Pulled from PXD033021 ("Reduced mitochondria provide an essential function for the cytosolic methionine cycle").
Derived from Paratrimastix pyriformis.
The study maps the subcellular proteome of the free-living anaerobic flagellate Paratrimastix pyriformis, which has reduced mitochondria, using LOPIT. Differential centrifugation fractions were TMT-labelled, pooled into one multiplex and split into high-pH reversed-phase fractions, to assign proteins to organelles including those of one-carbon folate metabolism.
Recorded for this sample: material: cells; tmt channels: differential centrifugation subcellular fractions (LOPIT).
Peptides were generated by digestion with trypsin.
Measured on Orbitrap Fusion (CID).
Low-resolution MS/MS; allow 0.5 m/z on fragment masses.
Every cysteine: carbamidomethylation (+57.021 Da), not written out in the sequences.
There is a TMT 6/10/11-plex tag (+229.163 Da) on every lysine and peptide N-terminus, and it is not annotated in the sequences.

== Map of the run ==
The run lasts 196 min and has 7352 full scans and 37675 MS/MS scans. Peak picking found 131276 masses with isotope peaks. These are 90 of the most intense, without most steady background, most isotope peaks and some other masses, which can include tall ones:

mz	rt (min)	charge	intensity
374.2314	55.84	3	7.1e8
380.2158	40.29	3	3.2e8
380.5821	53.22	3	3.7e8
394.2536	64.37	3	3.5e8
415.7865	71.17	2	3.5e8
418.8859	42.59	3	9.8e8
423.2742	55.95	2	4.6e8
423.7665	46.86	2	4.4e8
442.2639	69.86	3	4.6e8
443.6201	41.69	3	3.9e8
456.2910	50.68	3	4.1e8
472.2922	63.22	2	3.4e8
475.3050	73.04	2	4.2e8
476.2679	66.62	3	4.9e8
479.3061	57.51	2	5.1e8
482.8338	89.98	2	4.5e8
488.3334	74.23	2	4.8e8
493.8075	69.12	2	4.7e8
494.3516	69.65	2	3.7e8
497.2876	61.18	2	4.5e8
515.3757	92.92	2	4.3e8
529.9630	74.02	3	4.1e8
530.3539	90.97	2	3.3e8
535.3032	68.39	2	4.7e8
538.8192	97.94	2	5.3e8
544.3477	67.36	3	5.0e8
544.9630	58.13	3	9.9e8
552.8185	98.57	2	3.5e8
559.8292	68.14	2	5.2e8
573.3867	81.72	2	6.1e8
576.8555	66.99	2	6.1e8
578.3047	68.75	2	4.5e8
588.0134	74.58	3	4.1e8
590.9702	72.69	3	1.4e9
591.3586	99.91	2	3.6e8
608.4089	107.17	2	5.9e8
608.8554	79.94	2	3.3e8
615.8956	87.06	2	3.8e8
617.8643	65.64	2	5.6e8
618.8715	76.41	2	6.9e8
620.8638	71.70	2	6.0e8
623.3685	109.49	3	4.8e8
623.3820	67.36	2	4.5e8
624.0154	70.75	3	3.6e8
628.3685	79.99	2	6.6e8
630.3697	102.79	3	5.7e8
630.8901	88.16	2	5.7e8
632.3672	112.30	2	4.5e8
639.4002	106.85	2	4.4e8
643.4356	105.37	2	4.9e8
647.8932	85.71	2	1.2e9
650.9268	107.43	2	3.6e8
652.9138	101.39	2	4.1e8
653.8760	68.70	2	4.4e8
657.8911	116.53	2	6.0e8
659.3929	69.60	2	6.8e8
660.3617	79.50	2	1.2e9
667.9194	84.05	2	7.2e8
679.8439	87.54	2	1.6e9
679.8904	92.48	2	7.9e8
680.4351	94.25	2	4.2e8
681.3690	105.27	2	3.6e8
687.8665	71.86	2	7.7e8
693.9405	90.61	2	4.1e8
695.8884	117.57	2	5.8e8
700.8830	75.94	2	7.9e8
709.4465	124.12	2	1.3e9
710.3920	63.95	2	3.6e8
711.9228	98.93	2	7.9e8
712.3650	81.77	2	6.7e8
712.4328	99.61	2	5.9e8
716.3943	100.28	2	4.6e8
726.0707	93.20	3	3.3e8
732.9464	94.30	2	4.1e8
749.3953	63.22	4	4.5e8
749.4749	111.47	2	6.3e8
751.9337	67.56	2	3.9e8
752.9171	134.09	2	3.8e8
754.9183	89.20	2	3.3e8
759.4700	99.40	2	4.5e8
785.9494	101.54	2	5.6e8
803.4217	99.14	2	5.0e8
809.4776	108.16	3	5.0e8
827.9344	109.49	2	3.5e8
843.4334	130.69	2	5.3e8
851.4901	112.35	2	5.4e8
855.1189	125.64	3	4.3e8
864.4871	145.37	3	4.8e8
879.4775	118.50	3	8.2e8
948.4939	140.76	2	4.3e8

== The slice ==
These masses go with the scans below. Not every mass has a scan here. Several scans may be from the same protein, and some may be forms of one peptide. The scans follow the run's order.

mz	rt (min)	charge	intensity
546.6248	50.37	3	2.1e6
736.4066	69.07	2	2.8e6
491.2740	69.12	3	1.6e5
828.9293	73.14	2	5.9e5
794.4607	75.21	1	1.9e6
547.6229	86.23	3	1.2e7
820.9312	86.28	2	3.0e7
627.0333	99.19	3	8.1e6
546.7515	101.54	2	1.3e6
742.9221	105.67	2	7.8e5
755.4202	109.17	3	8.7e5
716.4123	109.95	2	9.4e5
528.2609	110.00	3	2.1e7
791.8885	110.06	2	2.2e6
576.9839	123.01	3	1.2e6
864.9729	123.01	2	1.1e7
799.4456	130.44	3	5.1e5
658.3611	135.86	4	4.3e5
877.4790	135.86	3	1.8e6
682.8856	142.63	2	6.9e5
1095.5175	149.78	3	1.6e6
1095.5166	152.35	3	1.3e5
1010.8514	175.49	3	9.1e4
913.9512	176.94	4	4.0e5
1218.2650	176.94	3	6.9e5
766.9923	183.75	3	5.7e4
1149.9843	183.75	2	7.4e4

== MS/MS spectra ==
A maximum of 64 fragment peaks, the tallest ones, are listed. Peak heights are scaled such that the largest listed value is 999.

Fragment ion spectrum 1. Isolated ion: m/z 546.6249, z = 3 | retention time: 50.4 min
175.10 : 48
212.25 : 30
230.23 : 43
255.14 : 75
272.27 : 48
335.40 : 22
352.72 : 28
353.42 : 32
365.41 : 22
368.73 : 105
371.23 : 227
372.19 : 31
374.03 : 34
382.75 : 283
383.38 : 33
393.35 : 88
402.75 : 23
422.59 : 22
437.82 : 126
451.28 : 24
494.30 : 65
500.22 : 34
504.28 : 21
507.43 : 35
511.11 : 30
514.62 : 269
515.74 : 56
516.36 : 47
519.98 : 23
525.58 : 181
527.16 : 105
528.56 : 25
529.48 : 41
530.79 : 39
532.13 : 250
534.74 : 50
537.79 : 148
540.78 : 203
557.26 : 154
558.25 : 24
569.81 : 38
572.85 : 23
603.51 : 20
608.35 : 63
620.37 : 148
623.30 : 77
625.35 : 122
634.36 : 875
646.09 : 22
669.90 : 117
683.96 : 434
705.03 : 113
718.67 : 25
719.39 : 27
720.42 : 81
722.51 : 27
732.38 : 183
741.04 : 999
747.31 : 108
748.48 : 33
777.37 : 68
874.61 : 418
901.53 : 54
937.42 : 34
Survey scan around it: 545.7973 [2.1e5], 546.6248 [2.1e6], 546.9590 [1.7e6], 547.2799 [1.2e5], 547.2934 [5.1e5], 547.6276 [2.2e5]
Call: YTNRPGYGEVPR (near certain, 99%)
Protein: Flagellar associated protein (PAPYR_10843, A0ABQ8U541)
Identified fragments: [(175.10, "y1"), (272.27, "y2"), (371.23, "y3"), (500.22, "y4"), (557.26, "y5"), (720.42, "y6"), (777.37, "y7"), (874.61, "y8"), (437.82, "y8++"), (572.85, "y10++"), (393.35, "b1"), (494.30, "b2"), (608.35, "b3"), (382.75, "b4++"), (569.81, "b8++"), (634.36, "b9++"), (683.96, "b10++"), (732.38, "b11++"), (747.31, "b4-NH3"), (625.35, "b9-H2O++"), (540.78, "prec-H2O+++"), (372.19, "y3 M+1"), (558.25, "y5 M+1"), (748.48, "b4-NH3 M+1")]

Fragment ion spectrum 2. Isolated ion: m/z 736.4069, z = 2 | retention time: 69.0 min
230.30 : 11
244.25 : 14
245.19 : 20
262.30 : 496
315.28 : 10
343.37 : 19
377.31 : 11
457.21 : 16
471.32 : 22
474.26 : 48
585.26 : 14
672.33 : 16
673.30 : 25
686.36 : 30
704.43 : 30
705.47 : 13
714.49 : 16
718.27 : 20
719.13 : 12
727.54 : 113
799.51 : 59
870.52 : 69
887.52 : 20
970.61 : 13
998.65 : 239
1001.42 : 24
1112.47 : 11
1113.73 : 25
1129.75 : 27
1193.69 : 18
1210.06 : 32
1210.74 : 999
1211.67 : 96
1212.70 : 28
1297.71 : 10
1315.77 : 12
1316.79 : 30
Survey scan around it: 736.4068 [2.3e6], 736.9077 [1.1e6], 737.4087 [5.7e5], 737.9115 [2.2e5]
Call: LQNTIAQPN[Deamidated]SR (near certain, 99%)
Protein: phosphoenolpyruvate carboxykinase (GTP) (PAPYR_1883, A0ABQ8UUK3)
Identified fragments: [(262.30, "y2"), (474.26, "y4"), (673.30, "y6"), (887.52, "y8"), (1001.42, "y9"), (1129.75, "y10"), (471.32, "b2"), (686.36, "b4"), (799.51, "b5"), (998.65, "b7"), (1210.74, "b9"), (1297.71, "b10"), (727.54, "prec-H2O++"), (1211.67, "b9 M+1")]

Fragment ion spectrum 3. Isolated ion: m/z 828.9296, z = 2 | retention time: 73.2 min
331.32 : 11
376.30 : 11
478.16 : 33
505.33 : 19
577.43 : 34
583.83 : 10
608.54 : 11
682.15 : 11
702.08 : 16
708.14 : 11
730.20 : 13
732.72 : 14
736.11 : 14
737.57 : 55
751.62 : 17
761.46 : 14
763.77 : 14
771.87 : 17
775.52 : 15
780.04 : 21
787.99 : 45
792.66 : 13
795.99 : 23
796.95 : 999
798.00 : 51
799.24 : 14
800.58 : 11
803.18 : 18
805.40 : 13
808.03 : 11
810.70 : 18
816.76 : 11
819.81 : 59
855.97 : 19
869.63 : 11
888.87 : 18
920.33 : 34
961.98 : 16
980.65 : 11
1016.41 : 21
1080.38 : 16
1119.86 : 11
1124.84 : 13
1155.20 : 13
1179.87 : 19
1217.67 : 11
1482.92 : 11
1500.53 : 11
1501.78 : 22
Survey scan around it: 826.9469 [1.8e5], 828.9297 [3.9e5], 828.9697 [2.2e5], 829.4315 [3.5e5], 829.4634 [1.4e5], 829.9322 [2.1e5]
Call: TFVCGPM[Oxidation]NEK (very likely, 90%)
Protein: phosphoenolpyruvate carboxykinase (GTP) (PAPYR_1883, A0ABQ8UUK3)
Identified fragments: [(920.33, "y6"), (478.16, "b2"), (577.43, "b3"), (737.57, "b4"), (819.81, "prec-H2O++")]

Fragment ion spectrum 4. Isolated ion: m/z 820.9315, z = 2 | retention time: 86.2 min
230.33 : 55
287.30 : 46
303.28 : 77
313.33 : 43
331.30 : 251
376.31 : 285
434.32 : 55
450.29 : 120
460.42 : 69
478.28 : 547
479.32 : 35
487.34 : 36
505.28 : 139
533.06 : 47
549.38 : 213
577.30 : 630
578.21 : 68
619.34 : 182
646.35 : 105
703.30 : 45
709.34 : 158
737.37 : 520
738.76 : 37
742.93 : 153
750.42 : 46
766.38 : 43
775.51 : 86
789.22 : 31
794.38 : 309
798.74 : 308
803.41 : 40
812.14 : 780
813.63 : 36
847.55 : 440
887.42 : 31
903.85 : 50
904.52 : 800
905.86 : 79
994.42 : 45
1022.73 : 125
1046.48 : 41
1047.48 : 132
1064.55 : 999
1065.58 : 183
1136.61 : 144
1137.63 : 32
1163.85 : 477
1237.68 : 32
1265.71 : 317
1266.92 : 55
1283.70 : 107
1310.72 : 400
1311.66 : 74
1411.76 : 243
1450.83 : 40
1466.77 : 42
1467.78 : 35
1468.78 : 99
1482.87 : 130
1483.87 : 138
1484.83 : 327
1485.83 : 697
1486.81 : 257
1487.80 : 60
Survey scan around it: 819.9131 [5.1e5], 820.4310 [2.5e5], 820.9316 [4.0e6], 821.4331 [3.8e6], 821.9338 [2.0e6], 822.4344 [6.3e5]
Against scan 3, the neutral mass is about 16.00 Da lighter. Shared peaks include scan 3's b2, b3 and b4. Shifted by that mass: that scan's y6 to 904.52.
Call: TFVCGPMNEK (near certain, 99%)
Protein: phosphoenolpyruvate carboxykinase (GTP) (PAPYR_1883, A0ABQ8UUK3)
Identified fragments: [(376.31, "y1"), (505.28, "y2"), (619.34, "y3"), (750.42, "y4"), (847.55, "y5"), (904.52, "y6"), (1064.55, "y7"), (533.06, "y7++"), (1163.85, "y8"), (1310.72, "y9"), (331.30, "b1"), (478.28, "b2"), (577.30, "b3"), (737.37, "b4"), (794.38, "b5"), (1022.73, "b7"), (1136.61, "b8"), (1265.71, "b9"), (487.34, "y2-H2O"), (887.42, "y6-NH3"), (1046.48, "y7-H2O"), (1047.48, "y7-NH3"), (460.42, "b2-H2O"), (303.28, "a1"), (450.29, "a2"), (549.38, "a3"), (709.34, "a4"), (766.38, "a5"), (1237.68, "a9"), (812.14, "prec-H2O++"), (479.32, "b2 M+1"), (578.21, "b3 M+1"), (1065.58, "y7 M+1"), (1137.63, "b8 M+1"), (1311.66, "y9 M+1")]

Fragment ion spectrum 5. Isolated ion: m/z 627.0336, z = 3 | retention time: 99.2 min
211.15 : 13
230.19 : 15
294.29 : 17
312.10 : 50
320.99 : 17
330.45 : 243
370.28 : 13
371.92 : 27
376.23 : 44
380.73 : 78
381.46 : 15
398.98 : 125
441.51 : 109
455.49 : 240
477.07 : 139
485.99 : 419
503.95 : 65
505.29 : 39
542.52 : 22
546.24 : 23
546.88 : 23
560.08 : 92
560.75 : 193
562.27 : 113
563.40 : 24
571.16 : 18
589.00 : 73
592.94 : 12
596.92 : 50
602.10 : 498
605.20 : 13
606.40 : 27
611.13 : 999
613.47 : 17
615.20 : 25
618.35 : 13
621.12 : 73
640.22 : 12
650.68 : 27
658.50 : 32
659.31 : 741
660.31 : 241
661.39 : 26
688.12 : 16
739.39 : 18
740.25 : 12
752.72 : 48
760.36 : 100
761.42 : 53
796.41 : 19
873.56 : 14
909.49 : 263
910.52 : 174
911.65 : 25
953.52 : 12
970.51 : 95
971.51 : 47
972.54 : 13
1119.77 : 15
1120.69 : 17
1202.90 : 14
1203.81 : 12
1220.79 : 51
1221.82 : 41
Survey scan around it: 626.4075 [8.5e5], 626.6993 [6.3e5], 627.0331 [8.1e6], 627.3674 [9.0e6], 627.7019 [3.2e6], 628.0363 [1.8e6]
Call: WHSVGLPLTPGEK (near certain, 99%)
Protein: phosphoenolpyruvate carboxykinase (GTP) (PAPYR_1883, A0ABQ8UUK3)
Identified fragments: [(376.23, "y1"), (505.29, "y2"), (562.27, "y3"), (659.31, "y4"), (330.45, "y4++"), (760.36, "y5"), (380.73, "y5++"), (970.51, "y7"), (485.99, "y7++"), (542.52, "y8++"), (739.39, "b4"), (796.41, "b5"), (398.98, "b5++"), (909.49, "b6"), (455.49, "b6++"), (503.95, "b7++"), (560.75, "b8++"), (1220.79, "b9"), (611.13, "b9++"), (602.10, "b9-H2O++"), (477.07, "y7-H2O++ or y7-NH3++"), (621.12, "prec-H2O+++"), (563.40, "y3 M+1"), (660.31, "y4 M+1"), (761.42, "y5 M+1"), (910.52, "b6 M+1"), (971.51, "y7 M+1"), (1221.82, "b9 M+1")]

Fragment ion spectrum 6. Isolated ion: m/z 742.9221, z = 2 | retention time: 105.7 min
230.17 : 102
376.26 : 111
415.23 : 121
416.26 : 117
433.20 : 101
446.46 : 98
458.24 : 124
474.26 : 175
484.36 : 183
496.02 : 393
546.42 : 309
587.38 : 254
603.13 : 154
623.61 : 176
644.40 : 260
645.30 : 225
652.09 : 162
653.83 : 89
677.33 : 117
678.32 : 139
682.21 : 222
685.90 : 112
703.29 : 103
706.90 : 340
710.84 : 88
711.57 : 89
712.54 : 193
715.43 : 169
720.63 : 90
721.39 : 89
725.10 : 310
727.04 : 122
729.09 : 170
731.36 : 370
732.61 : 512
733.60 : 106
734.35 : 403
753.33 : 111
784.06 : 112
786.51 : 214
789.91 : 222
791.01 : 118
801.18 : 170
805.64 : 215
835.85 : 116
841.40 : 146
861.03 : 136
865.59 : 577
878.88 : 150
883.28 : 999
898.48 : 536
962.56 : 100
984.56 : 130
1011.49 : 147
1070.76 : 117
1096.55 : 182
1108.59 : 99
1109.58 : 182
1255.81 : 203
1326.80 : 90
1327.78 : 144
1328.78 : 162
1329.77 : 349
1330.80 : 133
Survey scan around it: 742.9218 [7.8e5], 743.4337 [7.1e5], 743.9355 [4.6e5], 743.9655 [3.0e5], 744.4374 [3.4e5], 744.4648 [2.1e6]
Call: PFIGYNMGK (near certain, 99%)
Protein: phosphoenolpyruvate carboxykinase (GTP) (PAPYR_1883, A0ABQ8UUK3)
Identified fragments: [(376.26, "y1"), (433.20, "y2"), (678.32, "y4"), (841.40, "y5"), (898.48, "y6"), (1011.49, "y7"), (474.26, "b2"), (587.38, "b3"), (644.40, "b4"), (1109.58, "b8"), (415.23, "y2-H2O"), (546.42, "y3-H2O"), (734.35, "prec-H2O++")]

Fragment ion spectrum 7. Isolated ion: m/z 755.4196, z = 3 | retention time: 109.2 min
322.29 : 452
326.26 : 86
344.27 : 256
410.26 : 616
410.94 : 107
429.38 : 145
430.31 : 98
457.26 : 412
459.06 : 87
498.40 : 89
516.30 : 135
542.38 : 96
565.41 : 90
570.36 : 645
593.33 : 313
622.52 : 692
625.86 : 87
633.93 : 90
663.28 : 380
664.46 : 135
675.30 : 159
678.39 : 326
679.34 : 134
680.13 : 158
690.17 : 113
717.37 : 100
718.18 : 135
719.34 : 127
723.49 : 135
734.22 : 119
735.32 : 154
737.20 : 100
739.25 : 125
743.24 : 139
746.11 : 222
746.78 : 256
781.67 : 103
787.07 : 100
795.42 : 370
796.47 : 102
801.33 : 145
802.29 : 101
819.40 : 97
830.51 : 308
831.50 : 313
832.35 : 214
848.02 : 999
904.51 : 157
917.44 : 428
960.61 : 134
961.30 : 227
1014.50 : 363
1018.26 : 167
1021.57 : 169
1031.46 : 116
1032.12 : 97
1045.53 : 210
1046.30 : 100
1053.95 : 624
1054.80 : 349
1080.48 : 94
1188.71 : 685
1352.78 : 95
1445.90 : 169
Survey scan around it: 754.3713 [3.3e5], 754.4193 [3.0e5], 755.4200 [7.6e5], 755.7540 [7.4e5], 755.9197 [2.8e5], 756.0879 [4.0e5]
Call: NLIPQPEVIPDRPPMYR (near certain, 99%)
Protein: Flagellar associated protein (PAPYR_10843, A0ABQ8U541)
Identified fragments: [(663.28, "y5"), (819.40, "y6"), (410.26, "y6++"), (1031.46, "y8"), (516.30, "y8++"), (622.52, "y10++"), (735.32, "y12++"), (848.02, "y14++"), (904.51, "y15++"), (961.30, "y16++"), (344.27, "b1"), (457.26, "b2"), (570.36, "b3"), (795.42, "b5"), (1021.57, "b7"), (1445.90, "b11"), (723.49, "b11++"), (1045.53, "b16++"), (917.44, "y7-NH3"), (429.38, "a2"), (542.38, "a3"), (801.33, "b12++ or y6-H2O"), (664.46, "y5 M+1"), (796.47, "b5 M+1")]

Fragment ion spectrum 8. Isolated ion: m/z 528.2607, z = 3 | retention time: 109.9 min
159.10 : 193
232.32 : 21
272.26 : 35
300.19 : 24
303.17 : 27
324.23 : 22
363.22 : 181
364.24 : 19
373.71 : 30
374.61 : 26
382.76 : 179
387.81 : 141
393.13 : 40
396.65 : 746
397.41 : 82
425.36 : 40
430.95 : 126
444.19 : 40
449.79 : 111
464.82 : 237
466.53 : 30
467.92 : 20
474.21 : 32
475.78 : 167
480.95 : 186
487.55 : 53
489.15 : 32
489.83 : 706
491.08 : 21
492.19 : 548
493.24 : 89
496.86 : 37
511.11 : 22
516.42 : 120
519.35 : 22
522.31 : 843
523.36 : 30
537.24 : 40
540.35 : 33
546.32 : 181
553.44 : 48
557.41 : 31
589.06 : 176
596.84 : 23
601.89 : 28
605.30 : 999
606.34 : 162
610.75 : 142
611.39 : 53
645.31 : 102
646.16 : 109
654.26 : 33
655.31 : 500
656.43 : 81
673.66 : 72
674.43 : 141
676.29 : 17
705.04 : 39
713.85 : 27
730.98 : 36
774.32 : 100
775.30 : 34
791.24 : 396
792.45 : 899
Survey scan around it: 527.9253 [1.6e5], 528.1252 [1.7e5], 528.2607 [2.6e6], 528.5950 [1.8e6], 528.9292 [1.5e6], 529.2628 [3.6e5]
Call: YFDHWLEMGR (near certain, 99%)
Protein: phosphoenolpyruvate carboxykinase (GTP) (PAPYR_1883, A0ABQ8UUK3)
Identified fragments: [(363.22, "y3"), (492.19, "y4"), (605.30, "y5"), (303.17, "y5++"), (791.24, "y6"), (464.82, "y7++"), (393.13, "b1"), (540.35, "b2"), (655.31, "b3"), (792.45, "b4"), (489.83, "b5++"), (546.32, "b6++"), (610.75, "b7++"), (474.21, "y4-H2O"), (480.95, "b5-H2O++"), (396.65, "y6++ or b4++"), (774.32, "b4-H2O or y6-NH3"), (159.10, "immonium W"), (364.24, "y3 M+1"), (493.24, "y4 M+1"), (606.34, "y5 M+1"), (656.43, "b3 M+1")]

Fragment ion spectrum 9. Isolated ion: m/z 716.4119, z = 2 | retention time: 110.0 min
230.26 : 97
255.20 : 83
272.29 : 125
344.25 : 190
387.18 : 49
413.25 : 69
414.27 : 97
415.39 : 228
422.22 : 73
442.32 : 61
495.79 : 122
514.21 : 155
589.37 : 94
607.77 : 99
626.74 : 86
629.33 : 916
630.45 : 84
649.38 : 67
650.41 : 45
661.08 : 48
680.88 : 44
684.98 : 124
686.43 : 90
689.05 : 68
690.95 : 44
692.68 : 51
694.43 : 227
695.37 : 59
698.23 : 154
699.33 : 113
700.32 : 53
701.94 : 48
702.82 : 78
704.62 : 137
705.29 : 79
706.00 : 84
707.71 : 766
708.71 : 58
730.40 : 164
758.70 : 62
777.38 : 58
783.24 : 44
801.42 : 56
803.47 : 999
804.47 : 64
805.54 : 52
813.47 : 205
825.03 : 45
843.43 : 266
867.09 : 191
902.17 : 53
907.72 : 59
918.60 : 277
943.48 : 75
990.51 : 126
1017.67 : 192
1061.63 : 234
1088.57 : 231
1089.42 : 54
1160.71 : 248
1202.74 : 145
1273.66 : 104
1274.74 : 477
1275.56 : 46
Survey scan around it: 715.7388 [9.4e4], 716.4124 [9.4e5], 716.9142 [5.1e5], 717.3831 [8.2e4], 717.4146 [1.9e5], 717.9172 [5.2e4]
Call: NAVDTIFAVPR (near certain, 99%)
Protein: Flagellar associated protein (PAPYR_10843, A0ABQ8U541)
Identified fragments: [(272.29, "y2"), (442.32, "y4"), (589.37, "y5"), (803.47, "y7"), (918.60, "y8"), (1017.67, "y9"), (1088.57, "y10"), (344.25, "b1"), (415.39, "b2"), (514.21, "b3"), (629.33, "b4"), (730.40, "b5"), (843.43, "b6"), (990.51, "b7"), (1061.63, "b8"), (1160.71, "b9"), (255.20, "y2-NH3"), (387.18, "a2"), (707.71, "prec-H2O++"), (630.45, "b4 M+1"), (804.47, "y7 M+1"), (1089.42, "y10 M+1")]

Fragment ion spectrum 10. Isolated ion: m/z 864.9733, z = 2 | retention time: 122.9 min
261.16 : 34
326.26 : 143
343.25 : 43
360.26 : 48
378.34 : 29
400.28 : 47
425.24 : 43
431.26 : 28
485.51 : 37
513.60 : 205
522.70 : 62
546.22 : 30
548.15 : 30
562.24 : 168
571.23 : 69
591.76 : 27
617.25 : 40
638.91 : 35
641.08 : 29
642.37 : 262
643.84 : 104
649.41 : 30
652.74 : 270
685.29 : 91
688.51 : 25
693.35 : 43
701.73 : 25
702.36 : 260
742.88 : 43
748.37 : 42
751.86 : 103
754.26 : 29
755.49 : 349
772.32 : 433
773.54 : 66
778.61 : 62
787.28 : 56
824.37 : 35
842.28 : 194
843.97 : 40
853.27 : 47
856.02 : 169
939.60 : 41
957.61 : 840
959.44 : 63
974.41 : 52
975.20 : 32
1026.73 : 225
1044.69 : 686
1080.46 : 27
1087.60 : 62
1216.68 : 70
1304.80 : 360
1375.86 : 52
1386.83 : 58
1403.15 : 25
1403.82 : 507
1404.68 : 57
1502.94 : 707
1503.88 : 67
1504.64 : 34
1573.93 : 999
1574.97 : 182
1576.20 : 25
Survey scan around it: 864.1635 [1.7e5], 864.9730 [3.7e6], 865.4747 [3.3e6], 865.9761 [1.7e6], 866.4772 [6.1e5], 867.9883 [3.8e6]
Call: LGIEISDSPYVVAH (near certain, 99%)
Protein: phosphoenolpyruvate carboxykinase (GTP) (PAPYR_1883, A0ABQ8UUK3)
Identified fragments: [(326.26, "y3"), (425.24, "y4"), (685.29, "y6"), (772.32, "y7"), (974.41, "y9"), (1087.60, "y10"), (1216.68, "y11"), (343.25, "b1"), (400.28, "b2"), (513.60, "b3"), (642.37, "b4"), (755.49, "b5"), (957.61, "b7"), (1044.69, "b8"), (1304.80, "b10"), (1403.82, "b11"), (1502.94, "b12"), (1573.93, "b13"), (939.60, "b7-H2O"), (1026.73, "b8-H2O"), (485.51, "a3"), (1375.86, "a11"), (856.02, "prec-H2O++"), (1404.68, "b11 M+1"), (1503.88, "b12 M+1"), (1574.97, "b13 M+1")]

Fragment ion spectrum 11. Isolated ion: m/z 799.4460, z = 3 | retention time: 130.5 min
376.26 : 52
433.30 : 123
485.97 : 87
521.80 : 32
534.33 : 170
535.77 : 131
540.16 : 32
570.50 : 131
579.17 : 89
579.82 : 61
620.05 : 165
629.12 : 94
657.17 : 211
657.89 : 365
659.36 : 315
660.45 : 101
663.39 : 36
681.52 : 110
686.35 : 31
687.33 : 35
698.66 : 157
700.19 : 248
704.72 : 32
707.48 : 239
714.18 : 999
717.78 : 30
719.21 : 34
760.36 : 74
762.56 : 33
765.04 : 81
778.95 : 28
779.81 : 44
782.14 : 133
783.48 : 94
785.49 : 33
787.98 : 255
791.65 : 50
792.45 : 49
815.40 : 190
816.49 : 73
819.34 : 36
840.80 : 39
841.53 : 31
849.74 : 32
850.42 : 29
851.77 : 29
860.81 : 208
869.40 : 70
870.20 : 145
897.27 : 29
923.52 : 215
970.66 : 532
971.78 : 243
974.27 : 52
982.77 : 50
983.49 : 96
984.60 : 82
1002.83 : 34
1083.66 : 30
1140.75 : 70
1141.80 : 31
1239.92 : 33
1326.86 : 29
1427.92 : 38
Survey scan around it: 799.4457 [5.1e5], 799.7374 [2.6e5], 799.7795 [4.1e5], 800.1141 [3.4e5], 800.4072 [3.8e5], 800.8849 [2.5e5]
Relative to scan 5, this peptide measures about 517.24 Da heavier. The peaks in common include scan 5's y1, y4, y5, y7 and y7++. Moved by the same mass, divided by the ion's charge: scan 5's b5++ to 657.17 (b9++ here), b6++ to 714.18 (b10++ here), b7++ to 762.56 (b11++ here), b9++ to 869.40 (b13++ here).
Call: FLPCWHSVGLPLTPGEK (near certain, 98%)
Protein: phosphoenolpyruvate carboxykinase (GTP) (PAPYR_1883, A0ABQ8UUK3)
Identified fragments: [(376.26, "y1"), (659.36, "y4"), (760.36, "y5"), (970.66, "y7"), (485.97, "y7++"), (1083.66, "y8"), (1140.75, "y9"), (1239.92, "y10"), (1326.86, "y11"), (535.77, "b6++"), (579.17, "b7++"), (629.12, "b8++"), (657.17, "b9++"), (714.18, "b10++"), (762.56, "b11++"), (869.40, "b13++"), (860.81, "b13-H2O++"), (660.45, "y4 M+1"), (971.78, "y7 M+1"), (1141.80, "y9 M+1")]

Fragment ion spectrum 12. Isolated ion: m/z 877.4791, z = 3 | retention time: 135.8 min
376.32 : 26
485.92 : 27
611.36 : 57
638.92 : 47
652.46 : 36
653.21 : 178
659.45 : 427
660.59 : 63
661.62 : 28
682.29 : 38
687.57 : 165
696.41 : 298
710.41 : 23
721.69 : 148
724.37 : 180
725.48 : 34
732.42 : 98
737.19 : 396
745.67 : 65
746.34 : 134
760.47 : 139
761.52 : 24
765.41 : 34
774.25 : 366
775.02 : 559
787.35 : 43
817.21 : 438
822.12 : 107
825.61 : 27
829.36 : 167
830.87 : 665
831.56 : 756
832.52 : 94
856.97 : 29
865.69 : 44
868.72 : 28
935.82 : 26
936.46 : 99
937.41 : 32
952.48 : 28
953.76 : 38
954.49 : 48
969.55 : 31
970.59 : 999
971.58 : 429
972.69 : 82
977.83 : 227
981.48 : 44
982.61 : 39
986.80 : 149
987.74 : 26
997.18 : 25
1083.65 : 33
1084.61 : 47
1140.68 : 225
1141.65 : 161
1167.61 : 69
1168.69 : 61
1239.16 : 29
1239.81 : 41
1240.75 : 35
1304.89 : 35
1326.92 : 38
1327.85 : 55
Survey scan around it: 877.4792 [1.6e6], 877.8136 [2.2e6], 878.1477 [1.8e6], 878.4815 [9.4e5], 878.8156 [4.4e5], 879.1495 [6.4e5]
Relative to scan 11, the neutral mass is about 234.10 Da heavier. Recurring here: that scan's y4, y5, y7, y7++, y8, y9, y10 and y11. Moved by the same mass, divided by the ion's charge: that scan's b6++ to 653.21 (b8++ here), b8++ to 746.34 (b10++ here), b9++ to 774.25 (b11++ here), b10++ to 830.87 (b12++ here), b13++ to 986.80 (b15++ here).
Call: AYFLPCWHSVGLPLTPGEK (near certain, 99%)
Protein: phosphoenolpyruvate carboxykinase (GTP) (PAPYR_1883, A0ABQ8UUK3)
Identified fragments: [(376.32, "y1"), (659.45, "y4"), (760.47, "y5"), (970.59, "y7"), (485.92, "y7++"), (1083.65, "y8"), (1140.68, "y9"), (1239.81, "y10"), (1326.92, "y11"), (732.42, "y12++"), (825.61, "y13++"), (611.36, "b3"), (724.37, "b4"), (981.48, "b6"), (1167.61, "b7"), (653.21, "b8++"), (746.34, "b10++"), (774.25, "b11++"), (830.87, "b12++"), (936.46, "b14++"), (986.80, "b15++"), (687.57, "b9-H2O++"), (765.41, "b11-H2O++"), (822.12, "b12-H2O++"), (696.41, "b9++ or a4"), (660.59, "y4 M+1"), (725.48, "b4 M+1"), (761.52, "y5 M+1"), (971.58, "y7 M+1"), (1141.65, "y9 M+1"), (1168.69, "b7 M+1"), (1240.75, "y10 M+1")]

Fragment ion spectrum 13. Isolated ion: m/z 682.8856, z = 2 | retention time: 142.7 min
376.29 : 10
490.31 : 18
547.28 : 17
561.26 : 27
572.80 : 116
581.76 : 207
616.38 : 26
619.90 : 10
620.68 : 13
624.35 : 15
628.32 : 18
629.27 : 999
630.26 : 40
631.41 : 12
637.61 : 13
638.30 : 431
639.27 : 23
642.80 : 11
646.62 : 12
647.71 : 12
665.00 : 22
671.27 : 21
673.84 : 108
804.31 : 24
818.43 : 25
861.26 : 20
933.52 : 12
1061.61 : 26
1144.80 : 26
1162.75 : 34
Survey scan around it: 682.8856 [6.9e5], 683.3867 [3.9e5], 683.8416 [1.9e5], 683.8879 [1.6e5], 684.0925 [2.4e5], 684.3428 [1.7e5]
Call: FLASGLDQTLA (very likely, 90%)
Protein: phosphoenolpyruvate carboxykinase (GTP) (PAPYR_1883, A0ABQ8UUK3)
Identified fragments: [(804.31, "y8"), (561.26, "b3"), (818.43, "b6"), (933.52, "b7"), (1061.61, "b8"), (1162.75, "b9"), (1144.80, "b9-H2O"), (673.84, "prec-H2O++")]

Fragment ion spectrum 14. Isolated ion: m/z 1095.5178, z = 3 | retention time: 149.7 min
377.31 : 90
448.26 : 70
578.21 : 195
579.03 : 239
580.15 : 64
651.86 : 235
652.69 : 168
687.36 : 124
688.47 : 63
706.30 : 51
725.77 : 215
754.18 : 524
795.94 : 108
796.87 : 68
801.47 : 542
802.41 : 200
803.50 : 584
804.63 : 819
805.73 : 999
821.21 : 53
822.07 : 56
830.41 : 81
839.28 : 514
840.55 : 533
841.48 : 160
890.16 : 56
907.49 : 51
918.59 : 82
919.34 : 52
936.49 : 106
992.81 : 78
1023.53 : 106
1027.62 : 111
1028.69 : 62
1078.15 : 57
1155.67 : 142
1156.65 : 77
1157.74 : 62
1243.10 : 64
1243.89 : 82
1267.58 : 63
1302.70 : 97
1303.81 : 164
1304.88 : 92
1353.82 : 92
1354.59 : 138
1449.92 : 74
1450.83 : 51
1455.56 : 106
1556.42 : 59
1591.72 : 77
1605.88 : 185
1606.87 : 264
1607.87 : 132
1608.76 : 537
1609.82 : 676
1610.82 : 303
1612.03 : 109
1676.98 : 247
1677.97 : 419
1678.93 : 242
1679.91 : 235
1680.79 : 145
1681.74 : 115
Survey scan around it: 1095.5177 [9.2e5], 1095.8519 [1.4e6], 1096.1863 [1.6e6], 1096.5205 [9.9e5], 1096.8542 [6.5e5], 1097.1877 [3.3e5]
Call: LCALNPEAGFFGVAPGTSNESN[Deamidated]GNAMAAMR (likely, 80%); or LCALNPEAGFFGVAPGTSNESNGN[Deamidated]AMAAMR (long shot, 10%)
Protein: phosphoenolpyruvate carboxykinase (GTP) (PAPYR_1883, A0ABQ8UUK3)
Identified fragments (best match): [(377.31, "y3"), (448.26, "y4"), (936.49, "y9"), (1023.53, "y10"), (1608.76, "y16"), (804.63, "y16++"), (840.55, "y17++"), (890.16, "y18++"), (918.59, "y19++"), (687.36, "b4"), (801.47, "b5"), (1027.62, "b7"), (1155.67, "b9"), (1302.70, "b10"), (651.86, "b10++"), (1449.92, "b11"), (754.18, "b12++"), (1605.88, "b13"), (1676.98, "b14"), (839.28, "b14++"), (1353.82, "b25++"), (1591.72, "y16-NH3"), (795.94, "y16-H2O++"), (803.50, "y8-H2O or b13++"), (688.47, "b4 M+1"), (802.41, "b5 M+1"), (1028.69, "b7 M+1"), (1156.65, "b9 M+1"), (1450.83, "b11 M+1")]

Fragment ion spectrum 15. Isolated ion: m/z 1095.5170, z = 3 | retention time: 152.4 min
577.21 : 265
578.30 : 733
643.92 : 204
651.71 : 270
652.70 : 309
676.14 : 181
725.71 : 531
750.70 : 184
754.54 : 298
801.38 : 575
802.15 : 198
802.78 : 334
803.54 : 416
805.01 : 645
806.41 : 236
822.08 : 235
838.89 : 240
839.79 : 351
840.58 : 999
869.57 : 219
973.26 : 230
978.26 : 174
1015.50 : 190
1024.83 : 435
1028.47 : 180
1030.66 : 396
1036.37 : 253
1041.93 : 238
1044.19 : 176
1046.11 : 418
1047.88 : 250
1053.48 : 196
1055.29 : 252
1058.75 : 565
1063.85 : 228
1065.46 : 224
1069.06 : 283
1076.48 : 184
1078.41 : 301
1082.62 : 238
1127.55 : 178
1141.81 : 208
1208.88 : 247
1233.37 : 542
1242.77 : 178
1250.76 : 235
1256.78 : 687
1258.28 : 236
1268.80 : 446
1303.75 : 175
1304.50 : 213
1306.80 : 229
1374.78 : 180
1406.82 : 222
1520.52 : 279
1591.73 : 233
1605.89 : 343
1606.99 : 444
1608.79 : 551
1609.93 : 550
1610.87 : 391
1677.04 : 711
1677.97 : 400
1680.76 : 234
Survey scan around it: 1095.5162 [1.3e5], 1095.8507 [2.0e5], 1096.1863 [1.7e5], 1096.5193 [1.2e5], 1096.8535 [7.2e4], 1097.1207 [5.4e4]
Call: LCALNPEAGFFGVAPGTSNESN[Deamidated]GNAMAAMR (long shot, 35%); or LCALNPEAGFFGVAPGTSNESNGN[Deamidated]AMAAMR (long shot, 15%); or LCALNPEAGFFGVAPGTSN[Deamidated]ESNGNAMAAMR (long shot, 5%); or something unlisted (toss-up, 45%)
Protein: phosphoenolpyruvate carboxykinase (GTP) (PAPYR_1883, A0ABQ8UUK3), if the peptide is right
Identified fragments (best match): [(1608.79, "y16"), (805.01, "y16++"), (840.58, "y17++"), (1065.46, "y21++"), (1242.77, "y25++"), (801.38, "b5"), (1605.89, "b13"), (1677.04, "b14"), (1591.73, "y16-NH3"), (803.54, "y8-H2O or b13++"), (1609.93, "y16 M+1"), (1677.97, "b14 M+1")]

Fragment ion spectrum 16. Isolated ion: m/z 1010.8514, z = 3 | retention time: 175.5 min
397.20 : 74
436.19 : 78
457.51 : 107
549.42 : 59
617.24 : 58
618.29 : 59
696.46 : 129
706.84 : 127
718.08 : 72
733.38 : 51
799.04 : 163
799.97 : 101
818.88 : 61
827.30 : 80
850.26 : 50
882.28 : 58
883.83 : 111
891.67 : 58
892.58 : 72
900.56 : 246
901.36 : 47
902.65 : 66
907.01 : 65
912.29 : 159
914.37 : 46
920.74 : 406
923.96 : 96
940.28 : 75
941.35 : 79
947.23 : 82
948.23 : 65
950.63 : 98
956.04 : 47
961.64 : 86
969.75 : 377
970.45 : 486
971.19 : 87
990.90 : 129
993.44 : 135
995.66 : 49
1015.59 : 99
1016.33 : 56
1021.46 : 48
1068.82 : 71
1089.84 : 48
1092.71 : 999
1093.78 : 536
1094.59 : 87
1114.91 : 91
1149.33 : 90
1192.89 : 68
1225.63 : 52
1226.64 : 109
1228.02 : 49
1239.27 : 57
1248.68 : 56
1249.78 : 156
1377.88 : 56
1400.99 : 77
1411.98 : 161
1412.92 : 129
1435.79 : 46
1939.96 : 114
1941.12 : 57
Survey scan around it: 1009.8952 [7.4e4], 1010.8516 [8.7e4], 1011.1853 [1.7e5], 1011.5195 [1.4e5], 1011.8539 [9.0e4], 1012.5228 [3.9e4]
Call: VQCPSVDPLWNAGEGVPIDAFLFGGR (near certain, 99%)
Protein: phosphoenolpyruvate carboxykinase (GTP) (PAPYR_1883, A0ABQ8UUK3)
Identified fragments: [(436.19, "y4"), (549.42, "y5"), (696.46, "y6"), (995.66, "y9"), (1092.71, "y10"), (1248.68, "y12"), (1377.88, "y13"), (718.08, "y14++"), (457.51, "b2"), (900.56, "b6"), (1015.59, "b7"), (1225.63, "b9"), (1411.98, "b10"), (799.04, "b12++"), (827.30, "b13++"), (920.74, "b15++"), (970.45, "b16++"), (901.36, "b6 M+1"), (1093.78, "y10 M+1"), (1412.92, "b10 M+1")]

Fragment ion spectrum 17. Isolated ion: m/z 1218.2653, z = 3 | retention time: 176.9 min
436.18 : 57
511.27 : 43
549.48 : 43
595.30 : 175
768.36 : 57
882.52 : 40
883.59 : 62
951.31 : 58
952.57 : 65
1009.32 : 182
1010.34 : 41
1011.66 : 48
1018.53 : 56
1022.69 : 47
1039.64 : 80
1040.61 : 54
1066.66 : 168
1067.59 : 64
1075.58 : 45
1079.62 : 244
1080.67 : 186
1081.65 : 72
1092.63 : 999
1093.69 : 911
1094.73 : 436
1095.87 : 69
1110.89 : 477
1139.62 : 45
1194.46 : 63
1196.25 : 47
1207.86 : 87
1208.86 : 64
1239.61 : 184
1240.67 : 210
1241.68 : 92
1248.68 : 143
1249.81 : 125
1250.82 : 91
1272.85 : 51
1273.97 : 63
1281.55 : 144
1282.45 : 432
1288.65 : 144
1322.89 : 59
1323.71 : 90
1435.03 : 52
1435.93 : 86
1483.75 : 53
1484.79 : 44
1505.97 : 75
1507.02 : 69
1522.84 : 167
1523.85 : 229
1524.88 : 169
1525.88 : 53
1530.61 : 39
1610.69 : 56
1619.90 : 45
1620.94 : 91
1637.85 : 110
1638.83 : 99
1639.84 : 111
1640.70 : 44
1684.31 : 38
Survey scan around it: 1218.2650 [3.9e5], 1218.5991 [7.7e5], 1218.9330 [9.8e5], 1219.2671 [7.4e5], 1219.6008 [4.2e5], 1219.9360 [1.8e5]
Compared with scan 16, this peptide measures about 622.24 Da heavier. The peaks in common include that scan's y4, y5, y10 and y12. Shifted by that mass, divided by the ion's charge: that scan's b2 to 1079.62 (b7 here), b6 to 1522.84 (b11 here), b7 to 1637.85 (b12 here), b16++ to 1281.55 (b21++ here).
Call: YTTPCVQCPSVDPLWNAGEGVPIDAFLFGGR (very likely, 90%)
Protein: phosphoenolpyruvate carboxykinase (GTP) (PAPYR_1883, A0ABQ8UUK3)
Identified fragments: [(436.18, "y4"), (549.48, "y5"), (882.52, "y8"), (1092.63, "y10"), (1248.68, "y12"), (1619.90, "y16"), (1207.86, "y23++"), (595.30, "b3"), (1079.62, "b7"), (1239.61, "b8"), (1522.84, "b11"), (1637.85, "b12"), (1281.55, "b21++"), (1075.58, "y10-NH3"), (1080.67, "b7 M+1"), (1249.81, "y12 M+1"), (1638.83, "b12 M+1")]

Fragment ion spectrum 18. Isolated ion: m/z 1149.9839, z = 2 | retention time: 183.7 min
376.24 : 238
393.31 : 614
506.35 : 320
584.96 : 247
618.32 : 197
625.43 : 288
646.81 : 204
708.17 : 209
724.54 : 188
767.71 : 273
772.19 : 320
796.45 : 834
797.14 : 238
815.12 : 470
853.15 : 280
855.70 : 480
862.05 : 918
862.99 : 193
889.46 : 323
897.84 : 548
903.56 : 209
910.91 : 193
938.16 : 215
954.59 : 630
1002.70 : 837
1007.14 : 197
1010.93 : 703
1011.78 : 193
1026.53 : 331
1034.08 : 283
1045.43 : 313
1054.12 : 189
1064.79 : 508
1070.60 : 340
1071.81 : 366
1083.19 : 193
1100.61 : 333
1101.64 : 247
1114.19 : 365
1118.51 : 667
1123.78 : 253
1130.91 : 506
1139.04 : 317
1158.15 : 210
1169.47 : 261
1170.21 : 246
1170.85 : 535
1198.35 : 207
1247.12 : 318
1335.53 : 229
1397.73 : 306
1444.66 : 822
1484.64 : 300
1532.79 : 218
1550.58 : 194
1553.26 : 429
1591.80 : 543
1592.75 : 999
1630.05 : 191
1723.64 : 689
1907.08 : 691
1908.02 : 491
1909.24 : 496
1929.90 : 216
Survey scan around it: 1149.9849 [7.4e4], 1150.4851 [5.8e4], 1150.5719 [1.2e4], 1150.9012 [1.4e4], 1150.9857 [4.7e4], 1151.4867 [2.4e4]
Call: ICDMCEMSGMFMALNPY (very likely, 85%); or something unlisted (long shot, 15%)
Protein: phosphoenolpyruvate carboxykinase (GTP) (PAPYR_1883, A0ABQ8UUK3)
Identified fragments: [(393.31, "y3"), (506.35, "y4"), (855.70, "y7"), (1130.91, "y10"), (1550.58, "y13"), (618.32, "b3"), (1169.47, "b7"), (1444.66, "b10"), (1591.80, "b11"), (1907.08, "b14"), (376.24, "y3-NH3"), (1532.79, "y13-H2O"), (1908.02, "b14 M+1")]

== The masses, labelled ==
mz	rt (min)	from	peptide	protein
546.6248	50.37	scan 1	YTNRPGYGEVPR	Flagellar associated protein (A0ABQ8U541)
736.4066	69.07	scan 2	LQNTIAQPN[Deamidated]SR	phosphoenolpyruvate carboxykinase (GTP) (A0ABQ8UUK3)
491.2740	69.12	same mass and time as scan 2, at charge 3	LQNTIAQPN[Deamidated]SR	phosphoenolpyruvate carboxykinase (GTP) (A0ABQ8UUK3)
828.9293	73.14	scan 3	TFVCGPM[Oxidation]NEK	phosphoenolpyruvate carboxykinase (GTP) (A0ABQ8UUK3)
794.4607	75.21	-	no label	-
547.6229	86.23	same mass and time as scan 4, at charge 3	TFVCGPMNEK	phosphoenolpyruvate carboxykinase (GTP) (A0ABQ8UUK3)
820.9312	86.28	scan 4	TFVCGPMNEK	phosphoenolpyruvate carboxykinase (GTP) (A0ABQ8UUK3)
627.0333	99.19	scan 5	WHSVGLPLTPGEK	phosphoenolpyruvate carboxykinase (GTP) (A0ABQ8UUK3)
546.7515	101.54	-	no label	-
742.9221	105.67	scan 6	PFIGYNMGK	phosphoenolpyruvate carboxykinase (GTP) (A0ABQ8UUK3)
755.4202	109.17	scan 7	NLIPQPEVIPDRPPMYR	Flagellar associated protein (A0ABQ8U541)
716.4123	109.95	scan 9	NAVDTIFAVPR	Flagellar associated protein (A0ABQ8U541)
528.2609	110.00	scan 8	YFDHWLEMGR	phosphoenolpyruvate carboxykinase (GTP) (A0ABQ8UUK3)
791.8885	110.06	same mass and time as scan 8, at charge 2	YFDHWLEMGR	phosphoenolpyruvate carboxykinase (GTP) (A0ABQ8UUK3)
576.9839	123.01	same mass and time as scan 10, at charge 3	LGIEISDSPYVVAH	phosphoenolpyruvate carboxykinase (GTP) (A0ABQ8UUK3)
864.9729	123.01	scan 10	LGIEISDSPYVVAH	phosphoenolpyruvate carboxykinase (GTP) (A0ABQ8UUK3)
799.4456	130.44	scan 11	FLPCWHSVGLPLTPGEK	phosphoenolpyruvate carboxykinase (GTP) (A0ABQ8UUK3)
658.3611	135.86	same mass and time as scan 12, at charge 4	AYFLPCWHSVGLPLTPGEK	phosphoenolpyruvate carboxykinase (GTP) (A0ABQ8UUK3)
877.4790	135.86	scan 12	AYFLPCWHSVGLPLTPGEK	phosphoenolpyruvate carboxykinase (GTP) (A0ABQ8UUK3)
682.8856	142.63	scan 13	FLASGLDQTLA	phosphoenolpyruvate carboxykinase (GTP) (A0ABQ8UUK3)
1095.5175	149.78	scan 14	LCALNPEAGFFGVAPGTSNESN[Deamidated]GNAMAAMR (site uncertain)	phosphoenolpyruvate carboxykinase (GTP) (A0ABQ8UUK3)
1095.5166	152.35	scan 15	LCALNPEAGFFGVAPGTSNESN[Deamidated]GNAMAAMR (only a guess)	phosphoenolpyruvate carboxykinase (GTP) (A0ABQ8UUK3), if the peptide is right
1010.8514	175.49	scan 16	VQCPSVDPLWNAGEGVPIDAFLFGGR	phosphoenolpyruvate carboxykinase (GTP) (A0ABQ8UUK3)
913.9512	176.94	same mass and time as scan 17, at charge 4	YTTPCVQCPSVDPLWNAGEGVPIDAFLFGGR	phosphoenolpyruvate carboxykinase (GTP) (A0ABQ8UUK3)
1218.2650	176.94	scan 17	YTTPCVQCPSVDPLWNAGEGVPIDAFLFGGR	phosphoenolpyruvate carboxykinase (GTP) (A0ABQ8UUK3)
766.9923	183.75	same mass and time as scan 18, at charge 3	ICDMCEMSGMFMALNPY	phosphoenolpyruvate carboxykinase (GTP) (A0ABQ8UUK3)
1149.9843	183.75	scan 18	ICDMCEMSGMFMALNPY	phosphoenolpyruvate carboxykinase (GTP) (A0ABQ8UUK3)

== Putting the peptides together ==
- Scans 1, 7 and 9: 3 peptides of Flagellar associated protein (PAPYR_10843, A0ABQ8U541). These scans cover residues 7-23, 101-111 and 120-131 of its 238 residues.
- Scans 2, 3, 4, 5, 6, 8, 10, 11, 12, 13, 14, 16, 17 and 18: 13 peptides of phosphoenolpyruvate carboxykinase (GTP) (PAPYR_1883, A0ABQ8UUK3). These scans cover residues 77-93, 115-124, 196-209, 229-247, 384-413, 464-505, 553-571 and 708-718 of its 732 residues. Scan 15 may belong here too.